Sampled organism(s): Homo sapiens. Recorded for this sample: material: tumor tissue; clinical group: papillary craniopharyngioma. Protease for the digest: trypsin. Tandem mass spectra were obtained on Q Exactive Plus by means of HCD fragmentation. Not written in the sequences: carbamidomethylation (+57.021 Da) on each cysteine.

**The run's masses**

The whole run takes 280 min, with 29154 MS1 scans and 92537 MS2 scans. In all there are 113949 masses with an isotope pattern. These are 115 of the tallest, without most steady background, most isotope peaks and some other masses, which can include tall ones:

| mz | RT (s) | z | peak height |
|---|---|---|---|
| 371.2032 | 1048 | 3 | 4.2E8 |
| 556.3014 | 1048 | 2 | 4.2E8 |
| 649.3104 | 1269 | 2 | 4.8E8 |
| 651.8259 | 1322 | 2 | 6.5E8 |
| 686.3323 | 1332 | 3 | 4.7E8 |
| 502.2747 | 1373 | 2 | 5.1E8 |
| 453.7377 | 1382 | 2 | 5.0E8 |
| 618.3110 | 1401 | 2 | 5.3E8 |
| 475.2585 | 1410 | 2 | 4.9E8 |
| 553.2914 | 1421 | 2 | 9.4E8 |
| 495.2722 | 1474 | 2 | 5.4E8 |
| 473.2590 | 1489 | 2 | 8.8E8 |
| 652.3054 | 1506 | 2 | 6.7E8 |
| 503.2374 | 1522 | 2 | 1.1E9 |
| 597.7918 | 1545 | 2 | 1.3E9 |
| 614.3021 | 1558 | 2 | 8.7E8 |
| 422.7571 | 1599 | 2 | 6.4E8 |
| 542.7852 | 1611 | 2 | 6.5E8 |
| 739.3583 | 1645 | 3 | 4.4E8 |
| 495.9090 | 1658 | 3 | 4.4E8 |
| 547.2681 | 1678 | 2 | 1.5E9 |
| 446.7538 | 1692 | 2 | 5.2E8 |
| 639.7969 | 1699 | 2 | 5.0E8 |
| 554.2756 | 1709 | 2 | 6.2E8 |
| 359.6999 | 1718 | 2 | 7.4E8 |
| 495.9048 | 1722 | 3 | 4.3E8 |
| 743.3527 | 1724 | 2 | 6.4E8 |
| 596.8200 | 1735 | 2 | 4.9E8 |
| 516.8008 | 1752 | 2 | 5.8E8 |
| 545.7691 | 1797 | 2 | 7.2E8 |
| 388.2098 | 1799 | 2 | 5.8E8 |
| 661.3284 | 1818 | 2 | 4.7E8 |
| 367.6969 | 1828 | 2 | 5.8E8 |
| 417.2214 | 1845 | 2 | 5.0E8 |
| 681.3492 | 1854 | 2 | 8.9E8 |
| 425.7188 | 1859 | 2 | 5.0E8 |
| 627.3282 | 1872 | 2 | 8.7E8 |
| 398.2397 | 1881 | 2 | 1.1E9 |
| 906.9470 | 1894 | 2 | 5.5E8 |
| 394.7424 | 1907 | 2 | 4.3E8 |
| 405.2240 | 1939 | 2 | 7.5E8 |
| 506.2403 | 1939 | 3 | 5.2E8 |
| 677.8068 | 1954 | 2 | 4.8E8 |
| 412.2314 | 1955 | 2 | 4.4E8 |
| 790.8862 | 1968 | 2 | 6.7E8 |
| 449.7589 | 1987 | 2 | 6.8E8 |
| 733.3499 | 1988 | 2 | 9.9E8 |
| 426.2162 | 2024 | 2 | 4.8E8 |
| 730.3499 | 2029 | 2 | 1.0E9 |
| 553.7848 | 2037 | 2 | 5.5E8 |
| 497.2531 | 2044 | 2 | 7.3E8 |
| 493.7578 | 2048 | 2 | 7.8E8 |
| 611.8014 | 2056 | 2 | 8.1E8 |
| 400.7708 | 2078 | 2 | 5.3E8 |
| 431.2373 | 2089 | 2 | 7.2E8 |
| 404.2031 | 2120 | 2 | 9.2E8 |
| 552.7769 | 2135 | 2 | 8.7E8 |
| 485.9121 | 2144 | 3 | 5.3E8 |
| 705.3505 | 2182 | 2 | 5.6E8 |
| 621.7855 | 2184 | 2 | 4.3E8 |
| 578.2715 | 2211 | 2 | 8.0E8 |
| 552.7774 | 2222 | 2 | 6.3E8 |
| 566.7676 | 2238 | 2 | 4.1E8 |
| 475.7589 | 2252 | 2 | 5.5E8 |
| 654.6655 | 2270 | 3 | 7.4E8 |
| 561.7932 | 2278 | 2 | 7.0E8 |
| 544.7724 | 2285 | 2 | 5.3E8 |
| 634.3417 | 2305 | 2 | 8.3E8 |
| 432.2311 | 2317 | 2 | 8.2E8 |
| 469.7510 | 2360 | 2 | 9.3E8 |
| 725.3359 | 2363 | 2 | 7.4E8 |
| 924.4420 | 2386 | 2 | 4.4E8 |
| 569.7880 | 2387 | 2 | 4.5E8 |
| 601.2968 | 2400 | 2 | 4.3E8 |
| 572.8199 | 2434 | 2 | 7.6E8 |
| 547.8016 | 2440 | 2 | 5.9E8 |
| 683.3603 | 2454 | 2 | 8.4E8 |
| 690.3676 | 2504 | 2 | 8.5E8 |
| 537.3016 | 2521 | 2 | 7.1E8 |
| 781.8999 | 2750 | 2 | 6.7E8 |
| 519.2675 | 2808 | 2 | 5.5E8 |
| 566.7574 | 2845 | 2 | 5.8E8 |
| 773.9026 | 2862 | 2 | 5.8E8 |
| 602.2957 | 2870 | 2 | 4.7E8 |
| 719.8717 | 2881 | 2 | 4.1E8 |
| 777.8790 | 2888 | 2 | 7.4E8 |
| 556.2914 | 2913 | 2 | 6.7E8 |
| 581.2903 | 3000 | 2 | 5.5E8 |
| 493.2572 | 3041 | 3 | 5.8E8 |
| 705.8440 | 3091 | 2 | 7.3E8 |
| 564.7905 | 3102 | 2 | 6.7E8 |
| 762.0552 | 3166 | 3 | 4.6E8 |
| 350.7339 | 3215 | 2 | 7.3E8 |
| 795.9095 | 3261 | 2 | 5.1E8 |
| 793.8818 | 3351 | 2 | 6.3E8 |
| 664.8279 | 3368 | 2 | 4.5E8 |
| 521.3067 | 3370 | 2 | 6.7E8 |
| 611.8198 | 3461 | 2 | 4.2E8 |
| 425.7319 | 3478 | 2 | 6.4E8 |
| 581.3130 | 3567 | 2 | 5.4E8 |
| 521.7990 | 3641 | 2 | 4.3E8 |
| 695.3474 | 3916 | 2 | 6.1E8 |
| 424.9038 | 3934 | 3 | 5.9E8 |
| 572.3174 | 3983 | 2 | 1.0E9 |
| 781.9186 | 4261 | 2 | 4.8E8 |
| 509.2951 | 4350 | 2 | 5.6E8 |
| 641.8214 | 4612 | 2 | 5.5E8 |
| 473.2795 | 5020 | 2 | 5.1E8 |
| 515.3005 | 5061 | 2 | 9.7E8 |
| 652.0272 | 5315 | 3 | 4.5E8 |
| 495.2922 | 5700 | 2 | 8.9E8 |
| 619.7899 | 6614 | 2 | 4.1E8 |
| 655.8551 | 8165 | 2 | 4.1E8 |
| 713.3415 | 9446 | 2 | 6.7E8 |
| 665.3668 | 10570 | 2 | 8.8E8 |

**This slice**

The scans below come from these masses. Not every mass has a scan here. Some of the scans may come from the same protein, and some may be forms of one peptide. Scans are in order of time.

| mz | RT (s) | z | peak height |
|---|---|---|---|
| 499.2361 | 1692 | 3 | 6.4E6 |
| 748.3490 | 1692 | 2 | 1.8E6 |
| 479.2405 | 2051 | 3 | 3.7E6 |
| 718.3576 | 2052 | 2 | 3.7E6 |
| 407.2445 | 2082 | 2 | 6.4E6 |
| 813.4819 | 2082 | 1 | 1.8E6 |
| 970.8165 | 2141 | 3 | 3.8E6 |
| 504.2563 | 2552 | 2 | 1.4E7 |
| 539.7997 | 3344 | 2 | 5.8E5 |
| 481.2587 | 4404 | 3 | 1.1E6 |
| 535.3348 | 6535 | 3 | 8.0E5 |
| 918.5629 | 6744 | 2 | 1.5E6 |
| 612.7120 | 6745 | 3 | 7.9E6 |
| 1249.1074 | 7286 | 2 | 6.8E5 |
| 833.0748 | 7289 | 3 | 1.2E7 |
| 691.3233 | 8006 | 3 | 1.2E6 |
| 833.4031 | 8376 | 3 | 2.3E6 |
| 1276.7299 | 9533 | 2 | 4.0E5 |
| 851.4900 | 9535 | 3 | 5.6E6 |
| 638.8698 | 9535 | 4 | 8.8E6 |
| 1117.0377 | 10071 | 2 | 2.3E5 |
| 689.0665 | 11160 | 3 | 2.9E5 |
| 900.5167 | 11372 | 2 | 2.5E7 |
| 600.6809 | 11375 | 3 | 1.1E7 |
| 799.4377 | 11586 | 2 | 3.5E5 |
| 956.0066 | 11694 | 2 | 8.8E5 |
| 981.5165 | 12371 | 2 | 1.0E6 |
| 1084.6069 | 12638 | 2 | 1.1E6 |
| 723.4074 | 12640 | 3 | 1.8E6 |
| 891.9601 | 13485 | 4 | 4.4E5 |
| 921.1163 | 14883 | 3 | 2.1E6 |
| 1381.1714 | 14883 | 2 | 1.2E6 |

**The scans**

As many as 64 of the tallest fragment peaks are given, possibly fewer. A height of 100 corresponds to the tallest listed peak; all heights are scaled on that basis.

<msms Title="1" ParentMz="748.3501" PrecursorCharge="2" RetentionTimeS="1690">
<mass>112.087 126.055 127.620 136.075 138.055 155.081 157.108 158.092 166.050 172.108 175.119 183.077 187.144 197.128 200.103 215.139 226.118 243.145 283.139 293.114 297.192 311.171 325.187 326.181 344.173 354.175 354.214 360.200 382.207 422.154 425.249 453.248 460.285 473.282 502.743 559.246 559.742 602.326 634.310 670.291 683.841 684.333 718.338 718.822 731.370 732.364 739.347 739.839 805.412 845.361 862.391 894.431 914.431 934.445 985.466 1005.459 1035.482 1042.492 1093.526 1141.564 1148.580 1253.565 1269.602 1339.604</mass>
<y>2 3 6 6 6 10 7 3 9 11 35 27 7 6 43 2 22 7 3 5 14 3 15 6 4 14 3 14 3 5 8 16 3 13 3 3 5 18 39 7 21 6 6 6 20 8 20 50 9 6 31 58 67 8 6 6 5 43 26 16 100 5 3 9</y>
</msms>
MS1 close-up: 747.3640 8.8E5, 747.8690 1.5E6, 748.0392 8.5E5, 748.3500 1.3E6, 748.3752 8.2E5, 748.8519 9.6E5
Fragment matches: {"y1 +R": 175.119, "y4 +WSW": 634.310, "y12": 1339.604, "b9": 862.391, "y1-H2O": 157.108, "y1-NH3": 158.092, "y2-NH3": 344.173, "b9-NH3": 845.361, "b11-H2O^2": 559.246, "b11-NH3^2": 559.742, "precursor-H2O^2": 739.347, "precursor-NH3^2": 739.839, "R-NH3 immonium": 112.087}
Sequences that fit:
1. RPGGQHGGDWSWR - 0.90
Source protein: Mannosyl-oligosaccharide glucosidase (MOGS, Q13724)

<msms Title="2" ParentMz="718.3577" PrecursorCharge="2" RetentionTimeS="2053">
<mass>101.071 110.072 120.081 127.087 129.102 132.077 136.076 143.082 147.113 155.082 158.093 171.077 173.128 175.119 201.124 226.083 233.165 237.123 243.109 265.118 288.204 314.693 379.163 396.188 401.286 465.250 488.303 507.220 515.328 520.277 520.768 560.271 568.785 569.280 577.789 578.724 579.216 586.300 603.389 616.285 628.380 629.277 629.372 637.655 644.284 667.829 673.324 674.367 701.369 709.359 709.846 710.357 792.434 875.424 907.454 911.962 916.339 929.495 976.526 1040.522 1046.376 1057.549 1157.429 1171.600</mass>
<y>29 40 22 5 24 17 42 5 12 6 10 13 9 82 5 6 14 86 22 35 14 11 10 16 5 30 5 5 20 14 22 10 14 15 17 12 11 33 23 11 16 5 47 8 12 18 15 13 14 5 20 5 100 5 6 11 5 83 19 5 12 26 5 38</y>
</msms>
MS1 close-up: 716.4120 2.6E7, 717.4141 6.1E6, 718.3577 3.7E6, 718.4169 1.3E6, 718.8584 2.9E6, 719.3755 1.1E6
Fragment matches: {"y1 +R": 175.119, "y2 +L": 288.204, "y3 +L": 401.286, "y4 +N": 515.328, "y5 +N": 629.372, "y6 +Y": 792.434, "y7 +H": 929.495, "y7^2": 465.250, "y8 +Q": 1057.549, "y9 +N": 1171.600, "y9^2": 586.300, "y10^2 +Y": 667.829, "b2 +TY": 265.118, "b3 +N": 379.163, "b4 +Q": 507.220, "b5 +H": 644.284, "y1-NH3": 158.093, "y8-NH3": 1040.522, "y8-NH3^2": 520.768, "y9-NH3^2": 577.789, "a2": 237.123, "a5": 616.285, "precursor-H2O^2": 709.359, "precursor-NH3^2": 709.846, "int. NQ": 243.109, "Q immonium": 101.071, "H immonium": 110.072, "Y immonium": 136.076}
Sequences that fit:
1. TYNQHYNNLLR - 0.99
Source protein: Stimulator of interferon genes protein (STING1, Q86WV6)

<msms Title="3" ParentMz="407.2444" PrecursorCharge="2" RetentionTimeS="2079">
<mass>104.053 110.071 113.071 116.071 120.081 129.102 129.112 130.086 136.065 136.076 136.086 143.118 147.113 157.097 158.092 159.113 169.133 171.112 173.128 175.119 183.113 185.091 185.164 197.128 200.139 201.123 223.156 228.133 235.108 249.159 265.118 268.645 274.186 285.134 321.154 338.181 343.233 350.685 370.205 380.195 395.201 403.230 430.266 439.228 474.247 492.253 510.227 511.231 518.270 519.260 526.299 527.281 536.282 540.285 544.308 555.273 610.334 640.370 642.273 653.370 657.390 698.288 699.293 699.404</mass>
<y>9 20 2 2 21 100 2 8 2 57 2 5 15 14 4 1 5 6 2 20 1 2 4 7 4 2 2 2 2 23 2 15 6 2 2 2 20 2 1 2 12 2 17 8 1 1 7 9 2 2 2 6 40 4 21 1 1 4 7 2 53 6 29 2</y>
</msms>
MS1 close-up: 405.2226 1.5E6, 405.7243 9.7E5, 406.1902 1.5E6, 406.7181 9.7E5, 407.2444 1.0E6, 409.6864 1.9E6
Fragment matches: {"y1 +K": 147.113, "y3 +PV": 343.233, "y4 +S": 430.266, "y5 +N": 544.308, "y6 +L": 657.390, "b2 +GV": 157.097, "y1-NH3": 130.086, "y5-H2O": 526.299, "y5-NH3": 527.281, "y6-NH3": 640.370, "a2": 129.102, "int. PV-CO": 169.133, "int. SP": 185.091, "int. PV": 197.128, "int. LN-CO": 200.139, "int. LN": 228.133}
Sequences that fit:
1. GVLNSPVK - 0.99
Source protein: Protein transport protein Sec24C (SEC24C, P53992)

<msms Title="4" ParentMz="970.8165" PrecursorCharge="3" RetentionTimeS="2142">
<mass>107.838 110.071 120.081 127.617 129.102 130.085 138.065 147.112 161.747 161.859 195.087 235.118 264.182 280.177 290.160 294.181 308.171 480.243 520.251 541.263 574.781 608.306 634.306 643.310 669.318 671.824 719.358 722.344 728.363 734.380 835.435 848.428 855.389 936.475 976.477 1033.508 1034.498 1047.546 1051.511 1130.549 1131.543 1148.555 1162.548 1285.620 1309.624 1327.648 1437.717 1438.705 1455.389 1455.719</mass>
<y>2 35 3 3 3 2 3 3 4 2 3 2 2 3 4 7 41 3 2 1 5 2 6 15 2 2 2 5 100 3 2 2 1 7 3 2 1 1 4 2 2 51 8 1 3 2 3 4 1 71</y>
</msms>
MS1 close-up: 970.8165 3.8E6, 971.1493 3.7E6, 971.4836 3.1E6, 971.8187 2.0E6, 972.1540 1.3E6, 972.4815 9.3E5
Fragment matches: nothing assigned
Sequences that fit: none found

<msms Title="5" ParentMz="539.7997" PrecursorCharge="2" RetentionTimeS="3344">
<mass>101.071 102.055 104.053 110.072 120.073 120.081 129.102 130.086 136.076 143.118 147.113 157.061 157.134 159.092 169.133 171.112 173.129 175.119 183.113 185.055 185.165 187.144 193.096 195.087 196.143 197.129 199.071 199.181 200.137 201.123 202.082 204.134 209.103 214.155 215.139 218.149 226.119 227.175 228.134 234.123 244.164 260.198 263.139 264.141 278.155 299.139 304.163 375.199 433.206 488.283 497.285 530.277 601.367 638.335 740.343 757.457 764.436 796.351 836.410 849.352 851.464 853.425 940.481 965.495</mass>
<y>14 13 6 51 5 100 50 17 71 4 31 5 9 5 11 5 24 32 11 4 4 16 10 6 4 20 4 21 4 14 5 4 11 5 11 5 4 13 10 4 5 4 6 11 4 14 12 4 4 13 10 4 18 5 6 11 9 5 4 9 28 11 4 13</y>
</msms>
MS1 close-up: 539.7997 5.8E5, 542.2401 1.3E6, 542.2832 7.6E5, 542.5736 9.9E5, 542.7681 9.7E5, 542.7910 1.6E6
Fragment matches: {"y1 +R": 175.119, "y2 +E": 304.163, "y3 +A": 375.199, "y4 +L": 488.283, "y5 +L": 601.367, "y6 +Y": 764.436, "y7 +S": 851.464, "y8 +N": 965.495, "b2 +IN": 228.134, "a2": 200.137, "E immonium": 102.055, "Y immonium": 136.076}
Sequences that fit:
1. INSYLLAER - 0.99
Source protein: Protein-glutamine gamma-glutamyltransferase 2 (TGM2, P21980)

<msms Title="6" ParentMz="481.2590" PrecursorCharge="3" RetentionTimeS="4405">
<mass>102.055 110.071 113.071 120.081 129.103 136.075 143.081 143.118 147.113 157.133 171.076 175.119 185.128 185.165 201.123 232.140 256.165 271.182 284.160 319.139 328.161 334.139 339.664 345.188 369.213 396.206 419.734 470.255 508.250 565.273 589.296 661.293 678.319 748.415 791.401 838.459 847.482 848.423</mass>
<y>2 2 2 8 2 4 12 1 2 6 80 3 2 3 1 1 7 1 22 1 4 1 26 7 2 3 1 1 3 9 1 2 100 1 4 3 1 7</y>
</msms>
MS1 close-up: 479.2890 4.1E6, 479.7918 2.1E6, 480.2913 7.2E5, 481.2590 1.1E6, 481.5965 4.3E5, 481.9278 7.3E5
Fragment matches: {"y1 +K": 147.113, "y7": 838.459, "y7^2": 419.734, "y8^2 +T": 470.255, "b2 +AL": 185.128, "y1-H2O": 129.103, "a2": 157.133, "H immonium": 110.071, "F immonium": 120.081}
Sequences that fit:
1. ALNGFTPLHIACK - 0.90
Source protein: Ankyrin-3 (ANK3, Q12955) (or a close relative)

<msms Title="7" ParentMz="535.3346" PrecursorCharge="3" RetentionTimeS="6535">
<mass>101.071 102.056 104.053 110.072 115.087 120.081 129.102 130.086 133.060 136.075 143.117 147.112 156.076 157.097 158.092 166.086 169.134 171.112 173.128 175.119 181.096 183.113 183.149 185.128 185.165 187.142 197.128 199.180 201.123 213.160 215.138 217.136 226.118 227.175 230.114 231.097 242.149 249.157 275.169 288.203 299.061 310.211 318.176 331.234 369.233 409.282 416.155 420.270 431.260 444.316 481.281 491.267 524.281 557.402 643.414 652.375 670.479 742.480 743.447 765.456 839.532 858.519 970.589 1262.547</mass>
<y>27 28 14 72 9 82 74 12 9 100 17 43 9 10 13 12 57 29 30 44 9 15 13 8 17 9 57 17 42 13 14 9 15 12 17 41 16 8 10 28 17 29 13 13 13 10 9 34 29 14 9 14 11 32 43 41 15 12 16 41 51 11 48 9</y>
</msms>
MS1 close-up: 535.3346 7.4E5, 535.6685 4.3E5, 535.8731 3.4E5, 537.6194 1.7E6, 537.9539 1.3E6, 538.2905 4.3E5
Fragment matches: {"y1 +K": 147.112, "y3 +GN": 318.176, "y4 +L": 431.260, "y6 +LV": 643.414, "y7 +V": 742.480, "y8 +P": 839.532, "y8^2": 420.270, "b6": 652.375, "b7 +I": 765.456, "y1-H2O": 129.102, "y1-NH3": 130.086, "Q immonium": 101.071}
Sequences that fit:
1. KPQLQGIPVLVLGNK - 0.99
Source protein: ADP-ribosylation factor-like protein 8B (ARL8B, Q9NVJ2) (or a close relative)

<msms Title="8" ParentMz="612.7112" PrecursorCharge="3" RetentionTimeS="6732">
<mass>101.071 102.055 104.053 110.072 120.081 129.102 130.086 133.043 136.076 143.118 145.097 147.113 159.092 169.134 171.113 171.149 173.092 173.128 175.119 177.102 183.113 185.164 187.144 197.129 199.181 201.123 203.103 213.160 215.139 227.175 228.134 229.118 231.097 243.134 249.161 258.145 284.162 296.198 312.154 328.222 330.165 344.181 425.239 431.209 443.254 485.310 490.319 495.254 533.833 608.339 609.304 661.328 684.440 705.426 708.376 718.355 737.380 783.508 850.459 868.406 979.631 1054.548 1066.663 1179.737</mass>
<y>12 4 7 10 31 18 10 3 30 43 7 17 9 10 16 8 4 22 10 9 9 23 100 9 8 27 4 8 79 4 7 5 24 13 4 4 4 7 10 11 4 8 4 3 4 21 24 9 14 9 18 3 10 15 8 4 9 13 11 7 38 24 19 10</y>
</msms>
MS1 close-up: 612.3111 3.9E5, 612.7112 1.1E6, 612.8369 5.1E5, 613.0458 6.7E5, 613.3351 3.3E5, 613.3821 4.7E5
Fragment matches: {"y1 +K": 147.113, "y4 +PQI": 485.310, "y6 +AK": 684.440, "y7 +V": 783.508, "y9 +PV": 979.631, "y9^2": 490.319, "y10 +S": 1066.663, "y10^2": 533.833, "y11 +L": 1179.737, "y13^2 +TE": 705.426, "b2 +TI": 215.139, "b3 +I": 328.222, "y1-H2O": 129.102, "y1-NH3": 130.086, "b2-H2O": 197.129, "a2": 187.144, "int. VT-CO": 173.128, "int. VT-H2O": 183.113, "int. IV-CO": 185.164, "int. II-CO": 199.181, "int. VT": 201.123, "int. TE-CO": 203.103, "int. IV": 213.160, "int. II": 227.175, "int. TE": 231.097, "int. EL": 243.134, "int. SPV": 284.162, "int. PVV": 296.198, "int. VTE-H2O": 312.154, "int. VTE": 330.165, "int. TEL": 344.181, "int. IVTE": 443.254, "Q immonium": 101.071, "E immonium": 102.055}
Sequences that fit:
1. TIIVTELSPVVAKPQIK - 0.99
Source protein: Cell adhesion molecule CEACAM1 (CEACAM1, P13688)
Likely interfering peptide: AVGFLEIGYQK [z=2] - b2 171.113, b3 228.134, y4 495.254, y5 608.339, y6 737.380

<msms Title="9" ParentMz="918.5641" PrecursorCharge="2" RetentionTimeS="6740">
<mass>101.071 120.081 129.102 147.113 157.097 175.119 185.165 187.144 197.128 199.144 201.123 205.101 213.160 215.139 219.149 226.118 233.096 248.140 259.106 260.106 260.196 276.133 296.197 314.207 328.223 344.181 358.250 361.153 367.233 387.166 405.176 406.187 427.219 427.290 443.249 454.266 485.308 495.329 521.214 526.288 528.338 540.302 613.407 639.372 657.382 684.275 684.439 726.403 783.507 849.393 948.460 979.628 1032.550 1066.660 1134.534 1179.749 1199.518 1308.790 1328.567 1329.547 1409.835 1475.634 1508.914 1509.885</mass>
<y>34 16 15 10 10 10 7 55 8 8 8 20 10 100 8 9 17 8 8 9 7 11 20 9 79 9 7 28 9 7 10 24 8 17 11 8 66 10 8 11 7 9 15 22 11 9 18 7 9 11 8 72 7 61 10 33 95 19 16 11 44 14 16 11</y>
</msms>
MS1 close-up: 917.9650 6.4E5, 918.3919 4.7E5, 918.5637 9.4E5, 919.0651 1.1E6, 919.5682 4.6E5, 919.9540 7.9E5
Same neutral mass as scan 8, in a different charge state and at about the same time. Recurring here: scan 8's b3, y1, y4, y6, y7, y9, y10 and y11.
Fragment matches: {"y1 +K": 147.113, "y2 +I": 260.196, "y4 +PQ": 485.308, "y5 +K": 613.407, "y6 +A": 684.439, "y7 +V": 783.507, "y9 +PV": 979.628, "y10 +S": 1066.660, "y11 +L": 1179.749, "y12 +E": 1308.790, "y13 +T": 1409.835, "y14 +V": 1508.914, "b2 +TI": 215.139, "b3 +I": 328.223, "b4 +V": 427.290, "b5 +T": 528.338, "b6 +E": 657.382, "y1-H2O": 129.102, "b2-H2O": 197.128, "b6-H2O": 639.372, "a2": 187.144, "int. IV-CO": 185.165, "int. VV": 199.144, "int. VT": 201.123, "int. IV": 213.160, "int. PQ": 226.118, "int. PVV": 296.197, "int. IVT": 314.207, "int. TEL": 344.181, "int. PVVA": 367.233, "int. ELSP": 427.219, "int. IVTE": 443.249, "int. PVVAK": 495.329, "Q immonium": 101.071}
Sequences that fit:
1. TIIVTELSPVVAKPQIK - 0.99
Source protein: Cell adhesion molecule CEACAM1 (CEACAM1, P13688)

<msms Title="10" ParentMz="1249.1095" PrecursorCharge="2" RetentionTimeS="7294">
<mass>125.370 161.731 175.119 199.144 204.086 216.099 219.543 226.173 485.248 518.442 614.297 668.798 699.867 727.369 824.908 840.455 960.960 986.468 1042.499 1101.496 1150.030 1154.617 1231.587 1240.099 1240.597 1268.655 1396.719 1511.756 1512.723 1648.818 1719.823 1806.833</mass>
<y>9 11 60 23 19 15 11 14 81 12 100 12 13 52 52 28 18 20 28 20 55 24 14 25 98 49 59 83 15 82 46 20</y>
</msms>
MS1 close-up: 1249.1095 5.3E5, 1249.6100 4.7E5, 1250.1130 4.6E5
Fragment matches: {"y1 +R": 175.119, "y3 +YF": 485.248, "y4 +E": 614.297, "y5 +I": 727.369, "y6 +L": 840.455, "y9 +SNL": 1154.617, "y10 +N": 1268.655, "y11 +Q": 1396.719, "y12 +D": 1511.756, "y13 +H": 1648.818, "y13^2": 824.908, "y14 +A": 1719.823, "y16^2 +NS": 960.960, "y17^2 +Y": 1042.499, "y19^2 +TN": 1150.030, "b2 +VV": 199.144, "b9": 986.468, "b10 +D": 1101.496, "precursor-H2O^2": 1240.099, "precursor-NH3^2": 1240.597, "int. TN": 216.099}
Sequences that fit:
1. VVTNYNSAHDQNSNLLIEYFR - 0.99
Source protein: Protein-glutamine gamma-glutamyltransferase 2 (TGM2, P21980)

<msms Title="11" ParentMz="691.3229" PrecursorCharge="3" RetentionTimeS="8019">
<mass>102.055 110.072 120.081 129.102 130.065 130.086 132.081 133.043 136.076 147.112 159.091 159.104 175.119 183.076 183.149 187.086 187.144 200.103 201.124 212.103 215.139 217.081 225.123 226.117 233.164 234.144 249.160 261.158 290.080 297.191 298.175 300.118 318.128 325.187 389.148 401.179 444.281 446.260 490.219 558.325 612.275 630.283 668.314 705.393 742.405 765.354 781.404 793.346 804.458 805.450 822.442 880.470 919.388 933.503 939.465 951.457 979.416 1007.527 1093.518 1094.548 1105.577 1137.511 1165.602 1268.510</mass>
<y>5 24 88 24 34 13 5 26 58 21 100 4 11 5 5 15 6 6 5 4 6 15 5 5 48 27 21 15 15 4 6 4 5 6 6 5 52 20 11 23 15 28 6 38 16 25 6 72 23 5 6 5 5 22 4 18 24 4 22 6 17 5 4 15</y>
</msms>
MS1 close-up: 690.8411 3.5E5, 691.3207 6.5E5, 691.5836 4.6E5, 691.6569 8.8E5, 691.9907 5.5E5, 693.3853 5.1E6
Fragment matches: {"y1 +K": 147.112, "y2 +S": 234.144, "y4 +PI": 444.281, "y5 +N": 558.325, "y6 +F": 705.393, "y7 +V": 804.458, "y8 +E": 933.503, "b3 +RED": 401.179, "b6 +AGT": 630.283, "b7 +Y": 793.346, "b8 +W": 979.416, "b8^2": 490.219, "b10 +CE": 1268.510, "y1-H2O": 129.102, "y1-NH3": 130.086, "b6-H2O": 612.275, "a7": 765.354, "int. IS": 201.124, "int. NP": 212.103, "int. CE": 290.080, "int. PIS": 298.175, "int. NPI": 325.187, "int. CEV": 389.148, "E immonium": 102.055, "F immonium": 120.081, "C(cam) immonium": 133.043, "Y immonium": 136.076, "W immonium": 159.091}
Sequences that fit:
1. REDAGTYWCEVFNPISK - 0.99
Source protein: Cell adhesion molecule CEACAM1 (CEACAM1, P13688)

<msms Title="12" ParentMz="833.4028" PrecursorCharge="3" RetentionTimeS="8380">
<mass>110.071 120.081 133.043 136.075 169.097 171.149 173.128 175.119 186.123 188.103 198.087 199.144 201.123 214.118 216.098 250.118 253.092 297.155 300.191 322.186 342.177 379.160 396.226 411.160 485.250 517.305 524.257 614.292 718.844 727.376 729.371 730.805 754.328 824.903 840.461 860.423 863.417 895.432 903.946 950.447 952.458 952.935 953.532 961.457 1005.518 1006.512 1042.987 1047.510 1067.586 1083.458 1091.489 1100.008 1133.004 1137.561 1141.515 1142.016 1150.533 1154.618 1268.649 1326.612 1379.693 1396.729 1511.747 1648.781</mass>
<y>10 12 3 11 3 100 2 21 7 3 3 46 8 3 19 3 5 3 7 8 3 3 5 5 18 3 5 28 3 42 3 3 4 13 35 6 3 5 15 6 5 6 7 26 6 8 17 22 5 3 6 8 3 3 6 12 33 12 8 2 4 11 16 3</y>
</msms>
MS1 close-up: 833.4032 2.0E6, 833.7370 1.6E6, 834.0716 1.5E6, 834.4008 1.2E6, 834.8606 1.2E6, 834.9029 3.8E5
Against scan 10, this peptide measures about 0.98 Da heavier. The peaks in common include scan 10's y4, y5, y6, y9, y10, y11, y12 and y13^2. Shifted by that mass, divided by the ion's charge: that scan's y16^2 to 961.457, y17^2 to 1042.987, y19^2 to 1150.533.
Fragment matches: {"y1 +R": 175.119, "y2 +F": 322.186, "y3 +Y": 485.250, "y4 +E": 614.292, "y5 +I": 727.376, "y6 +L": 840.461, "y8 +NL": 1067.586, "y9 +S": 1154.618, "y10 +N": 1268.649, "y11 +Q": 1396.729, "y12 +D": 1511.747, "y13^2 +H": 824.903, "y14^2 +A": 860.423, "y15^2 +S": 903.946, "y16^2 +N(deam)": 961.457, "y17^2 +Y": 1042.987, "y18^2 +N": 1100.008, "y19^2 +T": 1150.533, "b2 +VV": 199.144, "b3 +T": 300.191, "y11-NH3": 1379.693, "y15-NH3^2": 895.432, "y16-H2O^2": 952.458, "y16-NH3^2": 952.935, "y18-NH3^2": 1091.489, "y19-H2O^2": 1141.515, "y19-NH3^2": 1142.016, "b4-H2O": 396.226, "a2": 171.149, "int. VT-CO": 173.128, "int. TN-CO": 188.103, "int. TN-H2O": 198.087, "int. VT": 201.123, "int. TN": 216.098, "int. HD": 253.092, "int. TNY": 379.160, "int. N(deam)SAH": 411.160, "H immonium": 110.071, "F immonium": 120.081, "Y immonium": 136.075}
Sequences that fit:
1. VVTNYN(deam)SAHDQNSNLLIEYFR - 0.99
Source protein: Protein-glutamine gamma-glutamyltransferase 2 (TGM2, P21980)

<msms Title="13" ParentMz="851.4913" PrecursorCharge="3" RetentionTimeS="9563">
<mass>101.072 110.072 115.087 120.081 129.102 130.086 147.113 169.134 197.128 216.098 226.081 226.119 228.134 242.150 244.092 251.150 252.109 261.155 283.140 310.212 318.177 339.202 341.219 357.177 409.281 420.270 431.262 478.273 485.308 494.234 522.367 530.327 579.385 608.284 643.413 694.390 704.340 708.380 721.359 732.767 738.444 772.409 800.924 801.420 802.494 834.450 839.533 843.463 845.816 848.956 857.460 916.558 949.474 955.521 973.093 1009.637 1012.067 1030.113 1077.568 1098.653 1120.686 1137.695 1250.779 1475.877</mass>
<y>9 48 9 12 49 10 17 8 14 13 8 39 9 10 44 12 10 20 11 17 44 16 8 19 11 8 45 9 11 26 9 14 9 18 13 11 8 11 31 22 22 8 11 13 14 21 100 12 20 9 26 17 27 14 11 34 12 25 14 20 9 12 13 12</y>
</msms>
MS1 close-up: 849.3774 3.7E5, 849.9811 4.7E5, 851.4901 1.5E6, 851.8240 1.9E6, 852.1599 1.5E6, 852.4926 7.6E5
Compared with scan 7, this peptide measures about 948.47 Da heavier. The peaks in common include that scan's y1, y3, y4, y6, y8 and y8^2.
Fragment matches: {"y1 +K": 147.113, "y2 +N": 261.155, "y3 +G": 318.177, "y4 +L": 431.262, "y5 +V": 530.327, "y6 +L": 643.413, "y8 +PV": 839.533, "y8^2": 420.270, "y10 +GI": 1009.637, "y11 +Q": 1137.695, "y12 +L": 1250.779, "y14 +PQ": 1475.877, "y14^2": 738.444, "y15^2 +K": 802.494, "y17^2 +LD": 916.558, "y18^2 +L": 973.093, "y19^2 +N": 1030.113, "y20^2 +H": 1098.653, "y20^3": 732.767, "b2 +NE": 244.092, "b3 +L": 357.177, "b4 +H": 494.234, "b5 +N": 608.284, "b6 +L": 721.359, "b7 +L": 834.450, "b8 +D": 949.474, "b9 +K": 1077.568, "b12^2 +PQL": 708.380, "b13^2 +Q": 772.409, "b14^2 +G": 800.924, "b15^2 +I": 857.460, "b17^2 +PV": 955.521, "b18^2 +L": 1012.067, "y1-H2O": 129.102, "y1-NH3": 130.086, "b2-H2O": 226.081, "b6-NH3": 704.340, "b15-NH3^2": 848.956, "a2": 216.098, "precursor-NH3^3": 845.816, "int. PV-CO": 169.134, "int. PV": 197.128, "int. PQ": 226.119, "int. NL": 228.134, "int. QL": 242.150, "int. LH": 251.150, "int. HN": 252.109, "int. IPV": 310.212, "int. PQL": 339.202, "int. NLL": 341.219, "int. PVLV": 409.281, "int. LHNL": 478.273, "int. PVLVL": 522.367, "int. PVLVLG": 579.385, "Q immonium": 101.072, "H immonium": 110.072, "b14^2 M+1": 801.420}
Sequences that fit:
1. NELHNLLDKPQLQGIPVLVLGNK - 0.99
Source protein: ADP-ribosylation factor-like protein 8B (ARL8B, Q9NVJ2) (or a close relative)

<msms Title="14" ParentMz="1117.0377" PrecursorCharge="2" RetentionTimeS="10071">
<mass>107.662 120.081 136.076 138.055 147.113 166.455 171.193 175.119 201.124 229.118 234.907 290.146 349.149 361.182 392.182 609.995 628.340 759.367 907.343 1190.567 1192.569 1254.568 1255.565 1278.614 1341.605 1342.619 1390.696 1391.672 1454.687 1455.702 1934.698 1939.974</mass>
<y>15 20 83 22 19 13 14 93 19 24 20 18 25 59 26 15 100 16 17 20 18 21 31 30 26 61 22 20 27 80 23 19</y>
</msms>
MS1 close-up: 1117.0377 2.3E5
Fragment matches: nothing assigned
Sequences that fit: unidentified

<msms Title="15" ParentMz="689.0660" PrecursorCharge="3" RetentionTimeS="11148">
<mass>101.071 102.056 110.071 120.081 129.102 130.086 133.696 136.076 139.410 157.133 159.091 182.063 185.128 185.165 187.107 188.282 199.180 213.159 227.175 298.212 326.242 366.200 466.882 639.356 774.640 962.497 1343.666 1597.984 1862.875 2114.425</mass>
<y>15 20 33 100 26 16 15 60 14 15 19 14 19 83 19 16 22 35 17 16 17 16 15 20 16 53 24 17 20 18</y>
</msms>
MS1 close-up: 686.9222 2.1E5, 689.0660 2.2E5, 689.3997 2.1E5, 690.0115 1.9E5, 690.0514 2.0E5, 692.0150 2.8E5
Fragment matches: {"y9": 962.497, "y12 +PFH": 1343.666, "b2 +VI": 213.159, "b3 +L": 326.242, "y1-H2O": 129.102, "y1-NH3": 130.086, "y2-NH3": 187.107, "a2": 185.165, "int. LA-CO": 157.133, "int. LA": 185.128, "int. IL-CO": 199.180, "int. IL": 227.175, "int. ILA": 298.212, "E immonium": 102.056, "H immonium": 110.071, "F immonium": 120.081, "Y immonium": 136.076}
Sequences that fit:
1. VILALVLPFHPYVENVGGK - 0.60
2. another sequence or form - 0.40
Source protein: Protein-L-histidine N-pros-methyltransferase (METTL9, Q9H1A3), if the peptide is right

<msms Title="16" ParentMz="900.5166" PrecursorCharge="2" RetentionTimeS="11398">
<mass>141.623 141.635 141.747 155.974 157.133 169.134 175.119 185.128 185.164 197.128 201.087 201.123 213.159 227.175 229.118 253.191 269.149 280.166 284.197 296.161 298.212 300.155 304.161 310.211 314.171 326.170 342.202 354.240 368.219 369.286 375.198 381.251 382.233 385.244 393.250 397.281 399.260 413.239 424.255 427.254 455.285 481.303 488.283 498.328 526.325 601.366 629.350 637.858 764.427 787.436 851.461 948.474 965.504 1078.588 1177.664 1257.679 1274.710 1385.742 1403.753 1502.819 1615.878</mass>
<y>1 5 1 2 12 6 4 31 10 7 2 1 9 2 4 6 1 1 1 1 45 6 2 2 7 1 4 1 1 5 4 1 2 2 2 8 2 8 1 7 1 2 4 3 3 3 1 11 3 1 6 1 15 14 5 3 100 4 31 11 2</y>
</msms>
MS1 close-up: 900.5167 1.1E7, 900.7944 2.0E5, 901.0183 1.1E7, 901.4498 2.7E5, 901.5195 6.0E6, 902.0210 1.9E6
Against scan 5, the neutral mass is about 721.43 Da heavier. Shared peaks include scan 5's y1, y2, y3, y4, y5, y6, y7 and y8.
Fragment matches: {"y1 +R": 175.119, "y2 +E": 304.161, "y3 +A": 375.198, "y4 +L": 488.283, "y5 +L": 601.366, "y6 +Y": 764.427, "y7 +S": 851.461, "y8 +N": 965.504, "y9 +I": 1078.588, "y10 +V": 1177.664, "y11 +P": 1274.710, "y11^2": 637.858, "y12 +E": 1403.753, "y13 +V": 1502.819, "b2 +AL": 185.128, "b3 +L": 298.212, "b4 +V": 397.281, "b5 +E": 526.325, "y8-NH3": 948.474, "y11-NH3": 1257.679, "y11-NH3^2": 629.350, "y12-H2O": 1385.742, "a2": 157.133, "a4": 369.286, "a5": 498.328, "int. PV-CO": 169.134, "int. LV-CO": 185.164, "int. PV": 197.128, "int. AE": 201.087, "int. VE-CO": 201.123, "int. LV": 213.159, "int. LL": 227.175, "int. VE": 229.118, "int. LAE-H2O": 296.161, "int. PVI": 310.211, "int. LAE": 314.171, "int. VEP": 326.170, "int. LVE": 342.202, "int. PVIN": 424.255, "int. LLAE": 427.254, "int. LLVE": 455.285}
Sequences that fit:
1. ALLVEPVINSYLLAER - 0.99
Source protein: Protein-glutamine gamma-glutamyltransferase 2 (TGM2, P21980)

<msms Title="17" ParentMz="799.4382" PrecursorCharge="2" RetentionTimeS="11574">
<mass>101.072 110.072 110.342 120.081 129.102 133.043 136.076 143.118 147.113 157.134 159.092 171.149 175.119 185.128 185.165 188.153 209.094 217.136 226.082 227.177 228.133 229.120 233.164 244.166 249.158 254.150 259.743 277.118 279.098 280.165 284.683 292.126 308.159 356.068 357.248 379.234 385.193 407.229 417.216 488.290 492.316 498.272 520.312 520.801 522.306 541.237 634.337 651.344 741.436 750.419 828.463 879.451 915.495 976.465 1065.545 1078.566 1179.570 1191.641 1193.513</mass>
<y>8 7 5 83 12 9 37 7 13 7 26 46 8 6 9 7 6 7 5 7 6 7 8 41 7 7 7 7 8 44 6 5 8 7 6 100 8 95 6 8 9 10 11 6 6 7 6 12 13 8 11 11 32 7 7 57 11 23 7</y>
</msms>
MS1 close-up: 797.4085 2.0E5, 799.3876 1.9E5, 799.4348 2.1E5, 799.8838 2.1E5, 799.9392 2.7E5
Fragment matches: {"y1 +K": 147.113, "y2 +P": 244.166, "y3 +L": 357.248, "y4 +M": 488.290, "y7 +PGV": 741.436, "y8 +S": 828.463, "y9 +S": 915.495, "y10 +Y": 1078.566, "y11 +I": 1191.641, "b2 +(pyro)-QP": 209.094, "b3 +V": 308.159, "b4 +V": 407.229, "b5 +I": 520.312, "y1-H2O": 129.102, "a3": 280.165, "a4": 379.234, "a5": 492.316, "int. PGV": 254.150, "int. PGVM": 385.193, "int. PGVML": 498.272, "Q immonium": 101.072, "Y immonium": 136.076}
Sequences that fit:
1. (pyro)-QPVVIYSSPGVMLPK - 0.99
Source protein: Carnitine O-acetyltransferase (CRAT, P43155)

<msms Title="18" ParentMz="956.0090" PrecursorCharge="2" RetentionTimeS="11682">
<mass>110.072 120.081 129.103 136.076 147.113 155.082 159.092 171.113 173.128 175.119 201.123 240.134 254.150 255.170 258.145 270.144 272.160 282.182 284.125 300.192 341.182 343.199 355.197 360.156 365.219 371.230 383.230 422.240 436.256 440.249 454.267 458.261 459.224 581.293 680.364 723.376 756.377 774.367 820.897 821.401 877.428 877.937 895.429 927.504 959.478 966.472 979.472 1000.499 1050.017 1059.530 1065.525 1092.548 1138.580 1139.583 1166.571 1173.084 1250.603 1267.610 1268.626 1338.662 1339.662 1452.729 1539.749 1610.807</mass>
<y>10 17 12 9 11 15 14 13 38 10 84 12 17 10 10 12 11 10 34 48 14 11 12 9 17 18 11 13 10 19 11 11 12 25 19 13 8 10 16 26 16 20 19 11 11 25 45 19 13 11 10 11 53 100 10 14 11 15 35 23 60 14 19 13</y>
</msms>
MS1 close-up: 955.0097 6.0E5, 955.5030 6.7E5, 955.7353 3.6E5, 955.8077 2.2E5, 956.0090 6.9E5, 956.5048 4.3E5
Fragment matches: {"y1 +K": 147.113, "y16^2": 927.504, "b2 +GL": 171.113, "b3 +S": 258.145, "b4 +L": 371.230, "b5 +S": 458.261, "y1-H2O": 129.103, "y2-NH3": 201.123, "b3-H2O": 240.134, "b5-H2O": 440.249, "H immonium": 110.072}
Sequences that fit:
1. GLSLSALQDLCRELHAK - 0.90
Source protein: Troponin I, slow skeletal muscle (TNNI1, P19237)

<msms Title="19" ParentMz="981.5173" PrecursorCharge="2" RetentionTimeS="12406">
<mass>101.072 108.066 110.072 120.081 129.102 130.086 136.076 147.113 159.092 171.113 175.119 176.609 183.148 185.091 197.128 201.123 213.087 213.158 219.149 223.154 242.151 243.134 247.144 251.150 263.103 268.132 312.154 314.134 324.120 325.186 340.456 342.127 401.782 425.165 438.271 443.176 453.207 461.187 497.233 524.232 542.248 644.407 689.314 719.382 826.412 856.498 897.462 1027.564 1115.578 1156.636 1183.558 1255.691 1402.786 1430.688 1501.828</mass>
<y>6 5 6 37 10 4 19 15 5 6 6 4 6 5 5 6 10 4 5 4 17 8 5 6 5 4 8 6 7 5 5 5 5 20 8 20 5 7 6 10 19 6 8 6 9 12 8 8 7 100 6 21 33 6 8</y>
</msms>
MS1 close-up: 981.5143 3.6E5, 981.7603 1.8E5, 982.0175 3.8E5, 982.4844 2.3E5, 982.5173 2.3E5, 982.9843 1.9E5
Fragment matches: {"y1 +K": 147.113, "y7": 719.382, "y11": 1156.636, "y12 +V": 1255.691, "y13 +F": 1402.786, "y14 +V": 1501.828, "b4": 461.187, "b10": 1115.578, "y1-H2O": 129.102, "y1-NH3": 130.086, "b2-H2O": 213.087, "b3-H2O": 342.127, "b4-H2O": 443.176, "b5-H2O": 542.248, "b6-H2O": 689.314, "int. VP": 197.128, "int. TV": 201.123, "int. VI": 213.158, "int. VF-CO": 219.149, "int. IQ": 242.151, "int. VF": 247.144, "int. PVIQ": 438.271, "Q immonium": 101.072, "F immonium": 120.081}
Sequences that fit:
1. ETETVFVPVIQAGMEALK - 0.90
Source protein: Protein transport protein Sec24C (SEC24C, P53992)

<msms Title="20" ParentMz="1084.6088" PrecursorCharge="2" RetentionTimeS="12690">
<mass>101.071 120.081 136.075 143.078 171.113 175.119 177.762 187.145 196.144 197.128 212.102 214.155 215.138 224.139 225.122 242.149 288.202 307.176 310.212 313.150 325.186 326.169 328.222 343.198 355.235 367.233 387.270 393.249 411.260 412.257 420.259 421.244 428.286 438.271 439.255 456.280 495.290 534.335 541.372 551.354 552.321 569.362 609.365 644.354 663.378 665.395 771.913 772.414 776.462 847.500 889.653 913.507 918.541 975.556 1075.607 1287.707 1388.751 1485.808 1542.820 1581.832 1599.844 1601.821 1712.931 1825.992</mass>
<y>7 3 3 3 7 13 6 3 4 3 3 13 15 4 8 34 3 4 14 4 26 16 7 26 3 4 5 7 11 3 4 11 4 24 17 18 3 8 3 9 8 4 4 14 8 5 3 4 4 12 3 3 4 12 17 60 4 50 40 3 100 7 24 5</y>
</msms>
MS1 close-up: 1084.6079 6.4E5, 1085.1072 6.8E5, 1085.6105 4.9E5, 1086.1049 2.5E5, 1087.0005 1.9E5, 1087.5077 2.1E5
Fragment matches: {"y1 +R": 175.119, "y2 +L": 288.202, "y3 +V": 387.270, "y4 +F": 534.335, "y5 +E": 663.378, "y6 +L": 776.462, "y7 +A": 847.500, "y8 +A": 918.541, "y9 +G": 975.556, "y12 +PNT": 1287.707, "y12^2": 644.354, "y13 +T": 1388.751, "y14 +P": 1485.808, "y15 +G": 1542.820, "y15^2": 771.913, "y16 +G": 1599.844, "y17 +L": 1712.931, "y18 +L": 1825.992, "y18^2": 913.507, "b2 +QL": 242.149, "b3 +T": 343.198, "b4 +L": 456.280, "b5 +L": 569.362, "y16-H2O": 1581.832, "b2-H2O": 224.139, "b2-NH3": 225.122, "b3-H2O": 325.186, "b3-NH3": 326.169, "b4-H2O": 438.271, "b4-NH3": 439.255, "b5-H2O": 551.354, "b6-NH3": 609.365, "b7-H2O": 665.395, "a1": 101.071, "a2": 214.155, "a4": 428.286, "a5": 541.372, "precursor-H2O^2": 1075.607, "int. LG": 171.113, "int. LT-CO": 187.145, "int. LT-H2O": 197.128, "int. PN": 212.102, "int. LT": 215.138, "int. LTL-H2O": 310.212, "int. TPN": 313.150, "int. LTL": 328.222, "F immonium": 120.081, "y15^2 M+1": 772.414}
Sequences that fit:
1. QLTLLGGPTPNTGAALEFVLR - 0.99
Source protein: Collagen alpha-3(VI) chain (COL6A3, P12111)

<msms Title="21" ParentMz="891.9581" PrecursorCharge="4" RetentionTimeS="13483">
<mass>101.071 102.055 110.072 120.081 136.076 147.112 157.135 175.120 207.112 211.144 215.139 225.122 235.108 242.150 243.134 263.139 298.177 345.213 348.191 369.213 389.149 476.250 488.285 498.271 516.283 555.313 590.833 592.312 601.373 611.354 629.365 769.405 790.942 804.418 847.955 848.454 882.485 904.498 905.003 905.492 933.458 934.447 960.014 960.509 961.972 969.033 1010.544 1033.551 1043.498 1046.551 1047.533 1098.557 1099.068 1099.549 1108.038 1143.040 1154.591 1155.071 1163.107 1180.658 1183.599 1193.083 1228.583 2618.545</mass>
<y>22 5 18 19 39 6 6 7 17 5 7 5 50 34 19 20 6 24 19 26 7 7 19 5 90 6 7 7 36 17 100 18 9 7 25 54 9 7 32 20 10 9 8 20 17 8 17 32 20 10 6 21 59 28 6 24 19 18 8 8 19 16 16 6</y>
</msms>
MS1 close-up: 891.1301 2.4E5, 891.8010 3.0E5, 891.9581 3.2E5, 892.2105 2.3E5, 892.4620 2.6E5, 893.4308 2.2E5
Fragment matches: {"y1 +K": 147.112, "y3 +PT": 345.213, "y16^2": 961.972, "y17^2 +Y": 1043.498, "y18^2 +Q(deam)": 1108.038, "y20^2 +VA": 1193.083, "y21^2 +A": 1228.583, "b2 +LE": 243.134, "b7": 769.405, "b8 +I": 882.485, "b9 +Q": 1010.544, "b11 +VA": 1180.658, "b2-H2O": 225.122, "a2": 215.139, "int. AVA": 242.150, "Q immonium": 101.071, "E immonium": 102.055, "H immonium": 110.072, "F immonium": 120.081, "Y immonium": 136.076}
Sequences that fit:
1. LEIGQDLIQVAVAQ(deam)YADTVRPEFYFNTHPTK - 0.55
2. LEIGQDLIQVAVAQYADTVRPEFYFNTHPTK at M+1 - 0.35
3. another sequence or form - 0.10
Source protein: Collagen alpha-3(VI) chain (COL6A3, P12111)

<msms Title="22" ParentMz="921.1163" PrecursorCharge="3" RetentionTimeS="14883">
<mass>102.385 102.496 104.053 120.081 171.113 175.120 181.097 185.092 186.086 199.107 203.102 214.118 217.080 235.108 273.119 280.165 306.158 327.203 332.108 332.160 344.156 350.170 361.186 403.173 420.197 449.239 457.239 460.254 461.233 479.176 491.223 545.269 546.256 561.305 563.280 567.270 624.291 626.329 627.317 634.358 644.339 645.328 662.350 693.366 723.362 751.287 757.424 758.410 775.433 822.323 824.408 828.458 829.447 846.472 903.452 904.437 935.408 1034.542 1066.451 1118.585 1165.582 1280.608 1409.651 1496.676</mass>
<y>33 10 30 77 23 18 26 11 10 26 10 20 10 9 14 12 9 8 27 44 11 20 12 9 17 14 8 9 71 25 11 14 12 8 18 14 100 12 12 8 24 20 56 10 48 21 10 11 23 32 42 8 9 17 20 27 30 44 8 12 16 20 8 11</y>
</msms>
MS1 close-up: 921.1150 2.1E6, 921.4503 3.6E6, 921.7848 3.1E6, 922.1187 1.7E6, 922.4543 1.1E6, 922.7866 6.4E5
Fragment matches: {"y1 +R": 175.120, "y2 +M": 306.158, "y3 +N": 420.197, "y4 +F": 567.270, "y5 +G": 624.291, "y6 +V": 723.362, "y7 +T": 824.408, "y8^2 +P": 461.233, "y9 +I": 1034.542, "y10 +M": 1165.582, "y11 +D": 1280.608, "y12 +E": 1409.651, "y13 +S": 1496.676, "b2 +TT": 203.102, "b3 +F": 350.170, "b4 +V": 449.239, "b5 +N": 563.280, "b6 +V": 662.350, "b7 +I": 775.433, "b8 +A": 846.472, "b11 +SGQ": 1118.585, "y3-NH3": 403.173, "y8-H2O": 903.452, "y8-NH3": 904.437, "b2-H2O": 185.092, "b3-H2O": 332.160, "b5-H2O": 545.269, "b5-NH3": 546.256, "b6-H2O": 644.339, "b6-NH3": 645.328, "b7-H2O": 757.424, "b7-NH3": 758.410, "b8-H2O": 828.458, "b8-NH3": 829.447, "a6": 634.358, "int. PT-CO": 171.113, "int. PT-H2O": 181.097, "int. GQ": 186.086, "int. PT": 199.107, "int. VN": 214.118, "int. SE": 217.080, "int. FS": 235.108, "int. SGQ": 273.119, "int. NVI": 327.203, "int. SED": 332.108, "int. ASGQ": 344.156, "int. FVN": 361.186, "int. FVNV": 460.254, "int. FSED": 479.176, "M immonium": 104.053, "F immonium": 120.081}
Sequences that fit:
1. TTFVNVIASGQFSEDMIPTVGFNMR - 0.99
Source protein: ADP-ribosylation factor-like protein 8B (ARL8B, Q9NVJ2)

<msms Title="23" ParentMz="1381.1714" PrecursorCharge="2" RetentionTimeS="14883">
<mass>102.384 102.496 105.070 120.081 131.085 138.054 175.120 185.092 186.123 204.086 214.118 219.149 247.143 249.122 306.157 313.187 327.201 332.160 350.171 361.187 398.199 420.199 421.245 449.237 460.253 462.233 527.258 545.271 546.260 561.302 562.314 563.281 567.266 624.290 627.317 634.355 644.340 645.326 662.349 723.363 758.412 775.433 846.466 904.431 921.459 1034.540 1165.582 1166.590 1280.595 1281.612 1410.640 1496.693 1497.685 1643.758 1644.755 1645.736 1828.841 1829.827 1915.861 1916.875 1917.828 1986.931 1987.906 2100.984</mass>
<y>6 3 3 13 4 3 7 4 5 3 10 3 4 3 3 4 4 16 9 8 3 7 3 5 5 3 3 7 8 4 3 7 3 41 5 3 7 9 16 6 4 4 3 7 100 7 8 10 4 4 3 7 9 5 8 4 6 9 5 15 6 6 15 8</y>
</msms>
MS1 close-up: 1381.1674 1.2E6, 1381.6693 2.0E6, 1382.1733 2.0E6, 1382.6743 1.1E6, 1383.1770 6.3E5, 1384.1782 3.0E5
The same neutral mass as scan 22, in a different charge state and at about the same time. Shared peaks include scan 22's y3, y4, y5, y6, y9, y10, y11 and y13.
Fragment matches: {"y1 +R": 175.120, "y2 +M": 306.157, "y3 +N": 420.199, "y4 +F": 567.266, "y5 +G": 624.290, "y6 +V": 723.363, "y8 +PT": 921.459, "y9 +I": 1034.540, "y10 +M": 1165.582, "y11 +D": 1280.595, "y13 +SE": 1496.693, "y14 +F": 1643.758, "y16 +GQ": 1828.841, "y17 +S": 1915.861, "y18 +A": 1986.931, "b3 +TTF": 350.171, "b4 +V": 449.237, "b5 +N": 563.281, "b6 +V": 662.349, "b7 +I": 775.433, "b8 +A": 846.466, "y8-NH3": 904.431, "b2-H2O": 185.092, "b3-H2O": 332.160, "b5-H2O": 545.271, "b5-NH3": 546.260, "b6-H2O": 644.340, "b6-NH3": 645.326, "b7-NH3": 758.412, "a4": 421.245, "a6": 634.355, "int. VN-CO": 186.123, "int. VN": 214.118, "int. FV-CO": 219.149, "int. FV": 247.143, "int. TF": 249.122, "int. VNV": 313.187, "int. NVI": 327.201, "int. FVN": 361.187, "int. FVNV": 460.253, "int. TFVN": 462.233, "F immonium": 120.081, "y10 M+1": 1166.590, "y13 M+1": 1497.685, "y14 M+1": 1644.755}
Sequences that fit:
1. TTFVNVIASGQFSEDMIPTVGFNMR - 0.99
Source protein: ADP-ribosylation factor-like protein 8B (ARL8B, Q9NVJ2)

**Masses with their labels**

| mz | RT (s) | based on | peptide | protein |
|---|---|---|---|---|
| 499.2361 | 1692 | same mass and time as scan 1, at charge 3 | RPGGQHGGDWSWR | MOGS |
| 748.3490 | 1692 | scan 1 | RPGGQHGGDWSWR | MOGS |
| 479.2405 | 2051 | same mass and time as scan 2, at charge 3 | TYNQHYNNLLR | STING1 |
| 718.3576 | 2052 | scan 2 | TYNQHYNNLLR | STING1 |
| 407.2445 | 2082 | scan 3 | GVLNSPVK | SEC24C |
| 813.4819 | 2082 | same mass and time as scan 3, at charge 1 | GVLNSPVK | SEC24C |
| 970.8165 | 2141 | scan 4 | unknown | - |
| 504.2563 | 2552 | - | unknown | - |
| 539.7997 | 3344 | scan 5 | INSYLLAER | TGM2 |
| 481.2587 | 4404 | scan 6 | ALNGFTPLHIACK | ANK3 (or a close relative) |
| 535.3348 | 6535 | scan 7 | KPQLQGIPVLVLGNK | ARL8B (or a close relative) |
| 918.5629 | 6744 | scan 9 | TIIVTELSPVVAKPQIK | CEACAM1 |
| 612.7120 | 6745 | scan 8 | TIIVTELSPVVAKPQIK | CEACAM1 |
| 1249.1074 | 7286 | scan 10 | VVTNYNSAHDQNSNLLIEYFR | TGM2 |
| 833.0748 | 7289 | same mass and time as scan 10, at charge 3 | VVTNYNSAHDQNSNLLIEYFR | TGM2 |
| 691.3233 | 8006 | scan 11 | REDAGTYWCEVFNPISK | CEACAM1 |
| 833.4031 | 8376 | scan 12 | VVTNYN(deam)SAHDQNSNLLIEYFR | TGM2 |
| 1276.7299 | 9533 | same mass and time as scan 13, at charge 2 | NELHNLLDKPQLQGIPVLVLGNK | ARL8B (or a close relative) |
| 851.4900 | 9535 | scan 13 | NELHNLLDKPQLQGIPVLVLGNK | ARL8B (or a close relative) |
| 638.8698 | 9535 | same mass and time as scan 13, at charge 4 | NELHNLLDKPQLQGIPVLVLGNK | ARL8B (or a close relative) |
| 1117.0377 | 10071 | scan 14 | unknown | - |
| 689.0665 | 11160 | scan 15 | VILALVLPFHPYVENVGGK (uncertain) | METTL9, if the peptide is right |
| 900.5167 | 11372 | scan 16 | ALLVEPVINSYLLAER | TGM2 |
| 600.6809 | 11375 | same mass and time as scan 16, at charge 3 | ALLVEPVINSYLLAER | TGM2 |
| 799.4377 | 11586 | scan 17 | (pyro)-QPVVIYSSPGVMLPK | CRAT |
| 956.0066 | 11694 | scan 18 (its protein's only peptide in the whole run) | GLSLSALQDLCRELHAK | TNNI1 (rests on one peptide) |
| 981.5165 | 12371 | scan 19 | ETETVFVPVIQAGMEALK | SEC24C |
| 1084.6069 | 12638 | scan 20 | QLTLLGGPTPNTGAALEFVLR | COL6A3 |
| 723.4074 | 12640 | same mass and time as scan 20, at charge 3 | QLTLLGGPTPNTGAALEFVLR | COL6A3 |
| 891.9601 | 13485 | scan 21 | LEIGQDLIQVAVAQ(deam)YADTVRPEFYFNTHPTK (uncertain) | COL6A3 |
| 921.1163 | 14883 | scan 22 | TTFVNVIASGQFSEDMIPTVGFNMR | ARL8B |
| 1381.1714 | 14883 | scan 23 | TTFVNVIASGQFSEDMIPTVGFNMR | ARL8B |

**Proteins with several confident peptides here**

- Scans 3 and 19: 2 peptides of Protein transport protein Sec24C (SEC24C, P53992). These scans cover residues 614-631 and 858-865 of its 1094 residues.
- Scans 5, 10, 12 and 16: 3 peptides of Protein-glutamine gamma-glutamyltransferase 2 (TGM2, P21980). These scans cover residues 297-317 and 565-580 of its 687 residues.
- Scans 7, 13, 22 and 23: 3 peptides of ADP-ribosylation factor-like protein 8B (ARL8B, Q9NVJ2). These scans cover residues 34-58 and 109-131 of its 186 residues. 2 of the peptides could also come from a close relative.
- Scans 8, 9 and 11: 2 peptides of Cell adhesion molecule CEACAM1 (CEACAM1, P13688). These scans cover residues 315-331 and 388-404 of its 526 residues.
- Scans 20 and 21: 2 peptides of Collagen alpha-3(VI) chain (COL6A3, P12111). These scans cover residues 475-505 and 1097-1117 of its 3177 residues.